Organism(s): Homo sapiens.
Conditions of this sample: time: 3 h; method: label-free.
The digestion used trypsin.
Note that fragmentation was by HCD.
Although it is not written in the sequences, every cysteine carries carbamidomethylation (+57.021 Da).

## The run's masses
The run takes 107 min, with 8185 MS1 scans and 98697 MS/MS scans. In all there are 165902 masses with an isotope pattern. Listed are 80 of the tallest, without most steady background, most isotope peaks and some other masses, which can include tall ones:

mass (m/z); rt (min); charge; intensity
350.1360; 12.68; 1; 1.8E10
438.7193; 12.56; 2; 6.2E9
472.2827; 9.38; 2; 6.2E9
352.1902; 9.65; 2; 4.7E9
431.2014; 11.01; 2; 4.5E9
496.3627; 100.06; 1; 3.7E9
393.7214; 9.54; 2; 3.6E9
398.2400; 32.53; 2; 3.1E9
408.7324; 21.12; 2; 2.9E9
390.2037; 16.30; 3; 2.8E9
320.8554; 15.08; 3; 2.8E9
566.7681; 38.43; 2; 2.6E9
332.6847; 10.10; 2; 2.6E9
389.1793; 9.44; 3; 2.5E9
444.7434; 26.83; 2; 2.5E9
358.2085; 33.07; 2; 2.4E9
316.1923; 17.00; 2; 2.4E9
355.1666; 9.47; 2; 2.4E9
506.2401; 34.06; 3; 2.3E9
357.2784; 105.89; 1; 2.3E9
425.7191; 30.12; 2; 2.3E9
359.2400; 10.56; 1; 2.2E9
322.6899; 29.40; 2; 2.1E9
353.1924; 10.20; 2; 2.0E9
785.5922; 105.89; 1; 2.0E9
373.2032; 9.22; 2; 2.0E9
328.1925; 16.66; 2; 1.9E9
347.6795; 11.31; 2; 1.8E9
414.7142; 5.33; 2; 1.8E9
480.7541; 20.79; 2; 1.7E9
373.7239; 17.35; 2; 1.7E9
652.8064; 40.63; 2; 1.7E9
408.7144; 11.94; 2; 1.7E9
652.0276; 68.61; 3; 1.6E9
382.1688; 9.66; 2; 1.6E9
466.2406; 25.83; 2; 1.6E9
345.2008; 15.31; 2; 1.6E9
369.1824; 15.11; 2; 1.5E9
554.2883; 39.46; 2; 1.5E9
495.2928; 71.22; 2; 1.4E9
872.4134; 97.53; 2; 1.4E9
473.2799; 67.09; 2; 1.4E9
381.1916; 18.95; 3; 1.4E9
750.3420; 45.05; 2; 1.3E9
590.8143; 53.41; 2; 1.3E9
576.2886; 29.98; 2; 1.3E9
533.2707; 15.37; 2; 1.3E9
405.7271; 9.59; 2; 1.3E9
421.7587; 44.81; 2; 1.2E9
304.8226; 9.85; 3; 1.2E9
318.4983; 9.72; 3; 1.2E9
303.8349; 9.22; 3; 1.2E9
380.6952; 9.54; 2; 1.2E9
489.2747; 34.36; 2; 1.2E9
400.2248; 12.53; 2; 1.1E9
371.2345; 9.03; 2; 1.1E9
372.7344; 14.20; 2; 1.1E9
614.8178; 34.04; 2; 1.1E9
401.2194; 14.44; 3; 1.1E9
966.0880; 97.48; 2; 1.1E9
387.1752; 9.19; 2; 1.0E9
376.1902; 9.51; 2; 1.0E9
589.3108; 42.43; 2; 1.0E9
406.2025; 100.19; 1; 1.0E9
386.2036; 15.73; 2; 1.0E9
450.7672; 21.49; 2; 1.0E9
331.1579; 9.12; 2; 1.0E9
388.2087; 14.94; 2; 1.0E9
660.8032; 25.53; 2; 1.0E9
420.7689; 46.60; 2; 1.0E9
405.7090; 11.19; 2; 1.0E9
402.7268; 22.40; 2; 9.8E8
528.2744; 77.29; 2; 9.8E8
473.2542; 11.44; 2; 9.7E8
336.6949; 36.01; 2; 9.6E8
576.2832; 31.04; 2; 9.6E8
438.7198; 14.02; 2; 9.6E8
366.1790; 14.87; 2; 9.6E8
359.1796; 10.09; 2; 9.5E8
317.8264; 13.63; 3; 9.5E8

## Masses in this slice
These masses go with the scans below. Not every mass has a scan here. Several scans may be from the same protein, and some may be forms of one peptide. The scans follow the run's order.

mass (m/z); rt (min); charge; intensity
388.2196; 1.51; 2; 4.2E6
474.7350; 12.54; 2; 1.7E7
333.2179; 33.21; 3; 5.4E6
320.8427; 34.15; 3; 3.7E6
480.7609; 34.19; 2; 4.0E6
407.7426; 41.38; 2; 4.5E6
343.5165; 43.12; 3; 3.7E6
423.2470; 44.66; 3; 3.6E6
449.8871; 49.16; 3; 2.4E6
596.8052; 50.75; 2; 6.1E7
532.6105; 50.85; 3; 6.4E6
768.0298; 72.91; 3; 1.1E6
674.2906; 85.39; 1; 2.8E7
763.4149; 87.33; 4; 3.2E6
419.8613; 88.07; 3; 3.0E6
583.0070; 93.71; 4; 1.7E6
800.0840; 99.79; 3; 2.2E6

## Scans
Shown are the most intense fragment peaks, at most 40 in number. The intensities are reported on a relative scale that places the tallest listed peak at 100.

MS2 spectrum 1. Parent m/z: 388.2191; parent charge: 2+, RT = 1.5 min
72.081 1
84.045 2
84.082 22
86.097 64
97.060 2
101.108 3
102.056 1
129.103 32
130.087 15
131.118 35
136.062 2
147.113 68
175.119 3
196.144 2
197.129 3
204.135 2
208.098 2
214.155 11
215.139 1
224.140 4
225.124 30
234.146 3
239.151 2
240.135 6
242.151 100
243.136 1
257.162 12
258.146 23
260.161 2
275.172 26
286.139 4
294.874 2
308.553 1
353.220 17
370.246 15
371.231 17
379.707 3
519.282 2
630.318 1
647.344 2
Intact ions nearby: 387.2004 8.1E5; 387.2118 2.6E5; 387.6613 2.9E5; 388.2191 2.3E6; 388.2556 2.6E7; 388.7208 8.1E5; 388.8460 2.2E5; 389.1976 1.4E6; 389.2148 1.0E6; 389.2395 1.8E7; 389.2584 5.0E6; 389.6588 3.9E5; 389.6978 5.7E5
Proposed peptide: KQGEVSK, probability 90%
Protein: Core histone macro-H2A.1 (MACROH2A1, O75367)
Labelled peaks: 72.08 is V immonium, 84.05 is E-18 immonium, 84.08 is K-17 immonium, 101.11 is a1, 102.06 is E immonium, 129.10 is y1-18, 130.09 is y1-17, 147.11 is y1, 234.15 is y2, 239.15 is b2-18, 240.14 is b2-17, 257.16 is b2, 286.14 is internal GEV, 379.71 is parent-17^2, 519.28 is y5, 630.32 is y6-17, 647.34 is y6

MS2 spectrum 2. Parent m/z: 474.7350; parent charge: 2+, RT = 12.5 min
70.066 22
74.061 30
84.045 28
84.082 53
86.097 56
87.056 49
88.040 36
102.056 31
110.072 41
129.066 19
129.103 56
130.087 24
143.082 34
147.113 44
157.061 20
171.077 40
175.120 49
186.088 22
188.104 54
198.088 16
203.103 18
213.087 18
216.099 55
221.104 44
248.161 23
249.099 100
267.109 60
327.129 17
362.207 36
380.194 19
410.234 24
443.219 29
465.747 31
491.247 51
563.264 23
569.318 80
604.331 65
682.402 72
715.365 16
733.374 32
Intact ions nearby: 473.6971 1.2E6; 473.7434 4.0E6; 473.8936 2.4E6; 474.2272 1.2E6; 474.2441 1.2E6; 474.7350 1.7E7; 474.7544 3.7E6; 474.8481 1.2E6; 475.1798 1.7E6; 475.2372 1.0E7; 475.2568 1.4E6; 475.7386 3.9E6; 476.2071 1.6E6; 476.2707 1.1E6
Proposed peptide: NTEIENTK, probability 99%
Protein: Tax1-binding protein 1 (TAX1BP1, Q86VP1)
Labelled peaks: 74.06 is T immonium, 84.05 is E-18 immonium, 84.08 is K-17 immonium, 86.10 is L/I immonium, 87.06 is a1, 102.06 is E immonium, 129.10 is y1-18, 130.09 is y1-17, 147.11 is y1, 188.10 is a2, 198.09 is b2-18, 216.10 is b2, 248.16 is y2, 327.13 is b3-18, 362.21 is y3, 491.25 is y4, 604.33 is y5, 715.37 is y6-18, 733.37 is y6

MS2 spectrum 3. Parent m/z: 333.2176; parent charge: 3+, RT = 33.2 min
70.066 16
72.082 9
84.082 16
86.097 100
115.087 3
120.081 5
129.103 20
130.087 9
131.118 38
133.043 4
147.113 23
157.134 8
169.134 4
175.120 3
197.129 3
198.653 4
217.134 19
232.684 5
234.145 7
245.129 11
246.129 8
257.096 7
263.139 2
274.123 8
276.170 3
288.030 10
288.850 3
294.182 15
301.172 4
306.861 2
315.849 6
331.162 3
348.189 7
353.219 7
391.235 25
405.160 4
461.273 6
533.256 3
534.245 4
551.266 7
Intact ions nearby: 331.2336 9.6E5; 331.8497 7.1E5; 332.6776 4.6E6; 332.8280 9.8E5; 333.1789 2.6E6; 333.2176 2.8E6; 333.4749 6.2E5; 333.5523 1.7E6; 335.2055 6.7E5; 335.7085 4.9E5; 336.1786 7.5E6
Proposed peptide: VKPVLLNSK, probability 99%
Protein: Epidermal growth factor receptor substrate 15 (EPS15, P42566)
Labelled peaks: 70.07 is P immonium, 72.08 is V immonium, 84.08 is K-17 immonium, 86.10 is L/I immonium, 129.10 is y1-18, 130.09 is y1-17, 147.11 is y1, 169.13 is internal PV-28, 197.13 is internal PV, 234.15 is y2, 331.16 is y3-17, 348.19 is y3, 461.27 is y4

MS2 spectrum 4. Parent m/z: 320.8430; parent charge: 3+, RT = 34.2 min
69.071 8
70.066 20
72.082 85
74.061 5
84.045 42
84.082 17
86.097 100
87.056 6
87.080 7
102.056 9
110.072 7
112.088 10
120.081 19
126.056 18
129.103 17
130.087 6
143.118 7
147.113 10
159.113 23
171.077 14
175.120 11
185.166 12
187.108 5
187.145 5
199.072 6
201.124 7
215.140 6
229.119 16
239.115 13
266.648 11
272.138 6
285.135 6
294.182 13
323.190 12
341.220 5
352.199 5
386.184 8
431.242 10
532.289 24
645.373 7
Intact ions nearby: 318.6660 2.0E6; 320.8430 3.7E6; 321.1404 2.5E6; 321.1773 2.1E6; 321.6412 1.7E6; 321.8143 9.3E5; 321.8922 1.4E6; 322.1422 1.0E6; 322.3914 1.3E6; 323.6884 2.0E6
Proposed peptide: ESVITHFK, probability 99%
Protein: Tax1-binding protein 1 (TAX1BP1, Q86VP1)
Labelled peaks: 72.08 is V immonium, 74.06 is y1^2, 84.05 is E-18 immonium, 84.08 is K-17 immonium, 86.10 is L/I immonium, 102.06 is a1, 110.07 is H immonium, 120.08 is F immonium, 129.10 is y1-18, 130.09 is y1-17, 147.11 is y1, 159.11 is internal SV-28, 187.11 is internal SV, 187.15 is internal IT-28, 199.07 is b2-18, 215.14 is internal IT, 239.12 is internal TH, 266.65 is y4^2, 285.14 is internal HF, 294.18 is y2, 323.19 is y5^2, 352.20 is internal ITH, 386.18 is internal THF, 431.24 is y3, 532.29 is y4, 645.37 is y5

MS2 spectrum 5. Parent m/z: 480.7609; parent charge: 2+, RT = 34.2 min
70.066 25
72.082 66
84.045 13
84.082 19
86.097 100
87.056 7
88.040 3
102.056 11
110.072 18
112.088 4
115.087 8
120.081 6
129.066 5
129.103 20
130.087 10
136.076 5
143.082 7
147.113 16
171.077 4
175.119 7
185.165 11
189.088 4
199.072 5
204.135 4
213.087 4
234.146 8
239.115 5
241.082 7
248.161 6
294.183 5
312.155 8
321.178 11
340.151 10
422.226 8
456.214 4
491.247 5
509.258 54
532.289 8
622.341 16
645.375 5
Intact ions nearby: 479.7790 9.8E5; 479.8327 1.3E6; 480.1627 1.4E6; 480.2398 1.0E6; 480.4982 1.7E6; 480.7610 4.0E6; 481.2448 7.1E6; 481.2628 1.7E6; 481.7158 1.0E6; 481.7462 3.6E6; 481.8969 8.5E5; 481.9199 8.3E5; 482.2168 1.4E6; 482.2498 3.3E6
The same neutral mass as scan 4, at another charge and at about the same time. The peaks in common include that scan's y1, y2, y4 and y5.
Proposed peptide: ESVITHFK, probability 98%
Protein: Tax1-binding protein 1 (TAX1BP1, Q86VP1)
Labelled peaks: 72.08 is V immonium, 84.05 is E-18 immonium, 84.08 is K-17 immonium, 86.10 is L/I immonium, 102.06 is a1, 110.07 is H immonium, 120.08 is F immonium, 129.10 is y1-18, 130.09 is y1-17, 147.11 is y1, 189.09 is a2, 199.07 is b2-18, 239.12 is internal TH, 294.18 is y2, 532.29 is y4, 645.38 is y5

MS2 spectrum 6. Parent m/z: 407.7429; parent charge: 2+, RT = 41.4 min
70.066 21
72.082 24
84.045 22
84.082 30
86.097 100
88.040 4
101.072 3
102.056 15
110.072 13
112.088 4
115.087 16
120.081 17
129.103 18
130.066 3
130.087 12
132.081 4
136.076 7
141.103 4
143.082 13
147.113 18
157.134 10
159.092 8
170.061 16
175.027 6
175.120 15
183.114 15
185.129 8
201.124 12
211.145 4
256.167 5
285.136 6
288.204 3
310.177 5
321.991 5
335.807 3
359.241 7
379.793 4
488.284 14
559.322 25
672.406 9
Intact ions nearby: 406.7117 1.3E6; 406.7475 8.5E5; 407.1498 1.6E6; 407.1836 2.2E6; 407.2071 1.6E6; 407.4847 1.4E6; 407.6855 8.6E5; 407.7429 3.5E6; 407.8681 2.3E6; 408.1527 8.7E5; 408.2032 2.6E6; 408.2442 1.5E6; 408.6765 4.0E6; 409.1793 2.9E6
Proposed peptide: AALAEALR, probability 99%
Protein: Echinoderm microtubule-associated protein-like 3 (EML3, Q32P44)
Labelled peaks: 84.05 is E-18 immonium, 86.10 is L/I immonium, 102.06 is E immonium, 112.09 is R-17 immonium, 115.09 is a2, 143.08 is b2, 175.12 is y1, 256.17 is b3, 288.20 is y2, 359.24 is y3, 488.28 is y4, 559.32 is y5, 672.41 is y6

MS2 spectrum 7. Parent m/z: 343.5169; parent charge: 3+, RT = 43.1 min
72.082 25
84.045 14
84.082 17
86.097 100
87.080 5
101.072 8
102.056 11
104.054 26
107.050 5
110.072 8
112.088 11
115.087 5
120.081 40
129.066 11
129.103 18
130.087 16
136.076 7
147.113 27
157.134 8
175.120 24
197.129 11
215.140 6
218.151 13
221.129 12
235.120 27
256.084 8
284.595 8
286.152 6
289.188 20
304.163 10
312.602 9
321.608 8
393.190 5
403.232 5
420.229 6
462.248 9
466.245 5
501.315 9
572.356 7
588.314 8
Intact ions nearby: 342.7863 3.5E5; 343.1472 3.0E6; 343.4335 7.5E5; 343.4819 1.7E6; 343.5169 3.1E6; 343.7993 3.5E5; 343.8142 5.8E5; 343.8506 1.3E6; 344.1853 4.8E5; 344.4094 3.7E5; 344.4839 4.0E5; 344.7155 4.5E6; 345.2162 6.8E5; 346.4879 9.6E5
Proposed peptide: PHINFMAAK, probability 99%
Protein: Insulin-degrading enzyme (IDE, P14735)
Labelled peaks: 84.08 is K-17 immonium, 86.10 is L/I immonium, 104.05 is M immonium, 110.07 is H immonium, 120.08 is F immonium, 129.10 is y1-18, 130.09 is y1-17, 147.11 is y1, 218.15 is y2, 235.12 is b2, 289.19 is y3, 420.23 is y4, 462.25 is b4, 466.25 is y8^2

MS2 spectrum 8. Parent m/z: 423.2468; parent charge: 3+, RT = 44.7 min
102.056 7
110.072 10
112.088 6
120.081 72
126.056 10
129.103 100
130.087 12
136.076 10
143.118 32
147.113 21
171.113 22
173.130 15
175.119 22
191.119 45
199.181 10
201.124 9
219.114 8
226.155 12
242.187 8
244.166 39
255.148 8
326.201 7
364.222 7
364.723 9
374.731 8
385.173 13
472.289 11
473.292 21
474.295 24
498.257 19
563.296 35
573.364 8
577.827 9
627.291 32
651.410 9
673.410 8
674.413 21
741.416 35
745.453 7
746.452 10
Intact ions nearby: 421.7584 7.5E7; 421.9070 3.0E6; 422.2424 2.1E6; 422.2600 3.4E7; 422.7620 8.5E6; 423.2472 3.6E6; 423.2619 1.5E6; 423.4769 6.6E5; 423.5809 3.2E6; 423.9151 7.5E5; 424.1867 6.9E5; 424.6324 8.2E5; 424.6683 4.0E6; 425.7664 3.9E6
Proposed peptide: IGDLKPTGEIPK, probability 90%
Protein: Protein DENND6A (DENND6A, Q8IWF6)
Labelled peaks: 102.06 is E immonium, 129.10 is y1-18, 130.09 is y1-17, 143.12 is a2, 147.11 is y1, 171.11 is b2, 226.16 is y2-18, 244.17 is y2, 385.17 is internal PTGE, 498.26 is internal PTGEI, 577.83 is y11^2, 741.42 is y7

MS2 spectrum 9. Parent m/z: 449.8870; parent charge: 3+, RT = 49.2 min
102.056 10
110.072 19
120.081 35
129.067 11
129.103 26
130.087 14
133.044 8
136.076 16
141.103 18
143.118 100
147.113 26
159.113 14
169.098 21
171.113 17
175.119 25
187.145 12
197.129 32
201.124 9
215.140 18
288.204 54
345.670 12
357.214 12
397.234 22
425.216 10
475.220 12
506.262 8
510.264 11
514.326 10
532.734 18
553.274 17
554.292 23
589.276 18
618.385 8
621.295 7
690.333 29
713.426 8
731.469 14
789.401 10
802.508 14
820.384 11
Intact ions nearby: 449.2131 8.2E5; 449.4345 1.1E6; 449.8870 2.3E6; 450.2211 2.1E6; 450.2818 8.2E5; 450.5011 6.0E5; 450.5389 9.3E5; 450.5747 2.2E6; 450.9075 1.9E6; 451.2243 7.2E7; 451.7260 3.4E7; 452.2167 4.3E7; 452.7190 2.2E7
Proposed peptide: GILDCVHQSYR, probability 99%
Protein: Mitochondrial basic amino acids transporter (SLC25A29, Q8N8R3)
Labelled peaks: 110.07 is H immonium, 133.04 is C(cam) immonium, 136.08 is Y immonium, 143.12 is a2, 171.11 is b2, 175.12 is y1, 345.67 is y5^2, 425.22 is y3, 475.22 is y7^2, 532.73 is y8^2, 553.27 is y4, 589.28 is y9^2, 690.33 is y5, 789.40 is y6

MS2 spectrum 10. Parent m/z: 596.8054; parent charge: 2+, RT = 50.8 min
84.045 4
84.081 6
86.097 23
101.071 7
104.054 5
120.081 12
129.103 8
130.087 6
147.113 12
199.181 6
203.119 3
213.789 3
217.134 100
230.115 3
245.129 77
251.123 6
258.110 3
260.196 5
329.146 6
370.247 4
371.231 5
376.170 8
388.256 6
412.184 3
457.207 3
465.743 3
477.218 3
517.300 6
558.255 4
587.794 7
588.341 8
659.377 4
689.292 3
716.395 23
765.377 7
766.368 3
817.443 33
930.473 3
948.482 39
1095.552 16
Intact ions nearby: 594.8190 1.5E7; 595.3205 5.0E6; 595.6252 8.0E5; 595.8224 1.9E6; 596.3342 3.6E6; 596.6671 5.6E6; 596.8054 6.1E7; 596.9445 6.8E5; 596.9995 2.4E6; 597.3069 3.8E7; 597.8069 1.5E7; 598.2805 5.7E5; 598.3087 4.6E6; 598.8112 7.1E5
Proposed peptide: PFMTGAAEQIK, probability 99%
Protein: Translationally-controlled tumor protein (TPT1, P13693) (or a close relative)
Labelled peaks: 84.05 is E-18 immonium, 84.08 is K-17 immonium, 86.10 is L/I immonium, 101.07 is Q immonium, 104.05 is M immonium, 120.08 is F immonium, 129.10 is y1-18, 130.09 is y1-17, 147.11 is y1, 217.13 is a2, 230.12 is internal TGA, 245.13 is b2, 258.11 is internal EQ, 260.20 is y2, 329.15 is internal AEQ, 370.25 is y3-18, 371.23 is y3-17, 376.17 is b3, 388.26 is y3, 465.74 is y9-18^2, 477.22 is b4, 517.30 is y4, 588.34 is y5, 659.38 is y6, 716.40 is y7, 817.44 is y8, 930.47 is y9-18, 948.48 is y9, 1095.55 is y10

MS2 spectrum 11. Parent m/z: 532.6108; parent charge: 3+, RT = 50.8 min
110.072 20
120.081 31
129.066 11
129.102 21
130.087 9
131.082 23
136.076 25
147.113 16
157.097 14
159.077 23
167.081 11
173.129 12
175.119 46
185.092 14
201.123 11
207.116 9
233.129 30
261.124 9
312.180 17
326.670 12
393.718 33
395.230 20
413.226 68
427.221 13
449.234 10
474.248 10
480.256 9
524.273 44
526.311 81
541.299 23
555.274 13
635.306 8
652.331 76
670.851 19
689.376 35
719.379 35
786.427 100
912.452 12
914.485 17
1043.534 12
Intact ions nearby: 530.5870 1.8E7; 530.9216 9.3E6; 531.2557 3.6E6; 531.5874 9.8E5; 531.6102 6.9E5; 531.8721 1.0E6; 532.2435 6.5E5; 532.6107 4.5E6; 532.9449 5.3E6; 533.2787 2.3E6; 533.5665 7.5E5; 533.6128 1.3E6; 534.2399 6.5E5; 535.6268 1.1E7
Proposed peptide: ASPPSLEQPYLTHR, probability 99%
Protein: WD repeat-containing protein 46 (WDR46, O15213)
Labelled peaks: 110.07 is H immonium, 131.08 is a2, 136.08 is Y immonium, 157.10 is internal SP-28, 159.08 is b2, 167.08 is internal SP-18, 173.13 is internal SL-28, 175.12 is y1, 185.09 is internal SP, 201.12 is internal SL, 207.12 is y3^2, 233.13 is internal PY-28, 261.12 is internal PY, 312.18 is y2, 393.72 is y6^2, 395.23 is internal PPSL, 413.23 is y3, 427.22 is internal PSLE, 449.23 is y7-17^2, 524.27 is internal PPSLE, 526.31 is y4, 652.33 is internal PPSLEQ, 670.85 is y11^2, 689.38 is y5, 719.38 is y12^2, 786.43 is y6, 914.49 is y7, 1043.53 is y8

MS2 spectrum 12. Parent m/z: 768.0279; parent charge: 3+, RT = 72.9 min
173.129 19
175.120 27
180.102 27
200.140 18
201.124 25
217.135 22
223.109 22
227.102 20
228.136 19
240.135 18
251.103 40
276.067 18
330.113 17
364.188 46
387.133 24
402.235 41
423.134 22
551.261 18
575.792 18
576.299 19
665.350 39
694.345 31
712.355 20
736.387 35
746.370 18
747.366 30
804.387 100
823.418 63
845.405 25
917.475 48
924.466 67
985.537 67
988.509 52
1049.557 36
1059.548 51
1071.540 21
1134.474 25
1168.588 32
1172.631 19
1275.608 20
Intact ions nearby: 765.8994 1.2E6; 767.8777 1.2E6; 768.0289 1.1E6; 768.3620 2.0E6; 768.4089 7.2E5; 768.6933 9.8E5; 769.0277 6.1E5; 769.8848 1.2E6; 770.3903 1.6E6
Proposed peptide: EKDPEIFCDPFTSATTTTNK, probability 90%
Protein: Epidermal growth factor receptor substrate 15 (EPS15, P42566)
Labelled peaks: 227.10 is b4-17^2, 240.14 is b2-18, 423.13 is internal FCD, 575.79 is y11-18^2, 665.35 is y6, 694.35 is b6-18, 712.36 is b6, 736.39 is y7, 823.42 is y8, 924.47 is y9, 1071.54 is y10, 1134.47 is b9, 1168.59 is y11

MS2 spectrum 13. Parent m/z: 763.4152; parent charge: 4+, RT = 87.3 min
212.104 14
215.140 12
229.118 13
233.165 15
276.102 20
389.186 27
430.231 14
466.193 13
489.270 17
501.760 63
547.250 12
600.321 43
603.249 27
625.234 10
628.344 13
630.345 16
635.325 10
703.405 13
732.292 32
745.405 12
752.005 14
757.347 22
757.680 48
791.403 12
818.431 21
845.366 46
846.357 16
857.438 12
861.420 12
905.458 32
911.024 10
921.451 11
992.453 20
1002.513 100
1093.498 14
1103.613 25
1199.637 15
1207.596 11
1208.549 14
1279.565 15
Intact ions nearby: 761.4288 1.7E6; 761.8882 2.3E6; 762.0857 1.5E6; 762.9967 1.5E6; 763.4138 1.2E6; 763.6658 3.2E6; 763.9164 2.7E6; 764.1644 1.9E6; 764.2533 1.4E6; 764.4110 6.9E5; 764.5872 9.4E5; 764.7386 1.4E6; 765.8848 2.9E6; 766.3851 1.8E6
Proposed peptide: M(+15.99)QIFVKTLTGKTITLEVEPSDTIENVK, probability 90%
Protein: Ubiquitin-ribosomal protein eS31 fusion protein (RPS27A, P62979) (or a close relative)
Labelled peaks: 212.10 is b2-64, 276.10 is b2, 389.19 is b3, 489.27 is y4, 501.76 is y9^2, 635.33 is b5, 703.41 is y6, 745.41 is b6-18, 818.43 is y7, 905.46 is y8, 911.02 is b16^2, 1002.51 is y9

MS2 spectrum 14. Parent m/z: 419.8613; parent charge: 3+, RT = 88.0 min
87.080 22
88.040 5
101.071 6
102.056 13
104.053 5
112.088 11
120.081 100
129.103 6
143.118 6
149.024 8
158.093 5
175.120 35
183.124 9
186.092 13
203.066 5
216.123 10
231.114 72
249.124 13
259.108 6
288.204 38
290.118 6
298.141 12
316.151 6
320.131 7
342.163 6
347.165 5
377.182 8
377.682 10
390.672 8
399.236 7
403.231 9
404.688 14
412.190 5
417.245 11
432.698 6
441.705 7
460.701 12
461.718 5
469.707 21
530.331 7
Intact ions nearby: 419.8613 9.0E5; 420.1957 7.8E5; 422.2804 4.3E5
Proposed peptide: EFVEAVLELR plus an iron(III) ion in place of three protons (+52.911 Da), site not determined, probability 90%
Protein: Core histone macro-H2A.1 (MACROH2A1, O75367)
Labelled peaks: 102.06 is a1, 112.09 is R-17 immonium, 120.08 is F immonium, 158.09 is y1-17, 175.12 is y1, 249.12 is a2, 259.11 is b2-18, 288.20 is y2, 399.24 is y3-18, 417.25 is y3, 432.70 is y7-18^2, 530.33 is y4

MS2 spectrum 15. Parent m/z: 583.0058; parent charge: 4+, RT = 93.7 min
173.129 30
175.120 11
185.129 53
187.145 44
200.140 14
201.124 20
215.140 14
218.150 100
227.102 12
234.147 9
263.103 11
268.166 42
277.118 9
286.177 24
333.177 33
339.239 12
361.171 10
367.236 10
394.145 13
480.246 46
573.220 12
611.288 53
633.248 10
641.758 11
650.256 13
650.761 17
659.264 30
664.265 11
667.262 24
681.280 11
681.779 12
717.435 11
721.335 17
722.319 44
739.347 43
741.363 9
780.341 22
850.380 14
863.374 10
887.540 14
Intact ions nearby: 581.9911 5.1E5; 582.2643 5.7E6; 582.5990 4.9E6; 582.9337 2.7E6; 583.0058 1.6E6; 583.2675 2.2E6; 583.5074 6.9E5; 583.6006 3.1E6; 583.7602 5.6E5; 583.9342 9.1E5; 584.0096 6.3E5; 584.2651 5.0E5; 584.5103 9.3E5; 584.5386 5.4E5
Proposed peptide: none found

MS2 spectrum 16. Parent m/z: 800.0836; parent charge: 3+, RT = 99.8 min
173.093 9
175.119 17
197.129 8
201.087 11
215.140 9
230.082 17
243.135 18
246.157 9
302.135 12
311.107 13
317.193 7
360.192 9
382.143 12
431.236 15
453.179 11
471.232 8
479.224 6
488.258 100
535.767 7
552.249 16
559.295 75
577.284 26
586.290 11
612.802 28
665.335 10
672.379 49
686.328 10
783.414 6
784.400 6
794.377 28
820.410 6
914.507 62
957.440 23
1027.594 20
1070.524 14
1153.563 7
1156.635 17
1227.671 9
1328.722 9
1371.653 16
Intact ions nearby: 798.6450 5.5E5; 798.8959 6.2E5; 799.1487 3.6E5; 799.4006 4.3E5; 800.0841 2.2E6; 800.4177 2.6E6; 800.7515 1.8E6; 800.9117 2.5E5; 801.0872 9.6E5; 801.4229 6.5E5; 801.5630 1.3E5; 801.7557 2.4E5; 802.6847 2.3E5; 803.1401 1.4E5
Proposed peptide: YM(+15.99)AAVLEYLTAEILELAGNAAR, probability 99%
Protein: Core histone macro-H2A.1 (MACROH2A1, O75367) (or a close relative)
Labelled peaks: 173.09 is internal TA, 175.12 is y1, 197.13 is internal LT-18, 201.09 is internal AE, 215.14 is internal LT, 243.14 is internal LE, 246.16 is y2, 302.14 is internal TAE, 311.11 is b2, 317.19 is y3, 382.14 is b3, 431.24 is y4, 453.18 is b4, 471.23 is y5-17, 488.26 is y5, 552.25 is b5, 559.30 is y6, 665.34 is b6, 672.38 is y7, 783.41 is y8-18, 784.40 is y8-17, 794.38 is b7, 914.51 is y9, 957.44 is b8, 1027.59 is y10, 1070.52 is b9, 1153.56 is b10-18, 1156.64 is y11, 1227.67 is y12, 1328.72 is y13, 1371.65 is b12

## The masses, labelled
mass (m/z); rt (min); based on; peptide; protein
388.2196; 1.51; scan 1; KQGEVSK; MACROH2A1
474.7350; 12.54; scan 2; NTEIENTK; TAX1BP1
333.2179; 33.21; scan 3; VKPVLLNSK; EPS15
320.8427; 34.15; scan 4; ESVITHFK; TAX1BP1
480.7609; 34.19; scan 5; ESVITHFK; TAX1BP1
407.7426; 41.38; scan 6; AALAEALR; EML3
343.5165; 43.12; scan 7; PHINFMAAK; IDE
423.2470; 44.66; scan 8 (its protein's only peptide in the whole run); IGDLKPTGEIPK; DENND6A (rests on one peptide)
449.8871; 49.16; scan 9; GILDCVHQSYR; SLC25A29
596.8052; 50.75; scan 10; PFMTGAAEQIK; TPT1 (or a close relative)
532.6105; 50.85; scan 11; ASPPSLEQPYLTHR; WDR46
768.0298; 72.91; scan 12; EKDPEIFCDPFTSATTTTNK; EPS15
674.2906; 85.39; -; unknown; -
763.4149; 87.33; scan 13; M(+15.99)QIFVKTLTGKTITLEVEPSDTIENVK; RPS27A (or a close relative)
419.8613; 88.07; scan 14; EFVEAVLELR with an iron(III) ion in place of three protons (+52.911 Da) (unlocalised); MACROH2A1
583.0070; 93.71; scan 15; unknown; -
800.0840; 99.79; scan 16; YM(+15.99)AAVLEYLTAEILELAGNAAR; MACROH2A1 (or a close relative)

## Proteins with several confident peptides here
- Scans 1, 14 and 16: 3 peptides of Core histone macro-H2A.1 (MACROH2A1, O75367). These scans cover residues 48-69, 161-167 and 237-246 of its 369 residues. 1 of the peptides could also come from a close relative.
- Scans 2, 4 and 5: 2 peptides of Tax1-binding protein 1 (TAX1BP1, Q86VP1). These scans cover residues 289-296 and 312-319 of its 789 residues.
- Scans 3 and 12: 2 peptides of Epidermal growth factor receptor substrate 15 (EPS15, P42566). These scans cover residues 151-159 and 817-836 of its 896 residues.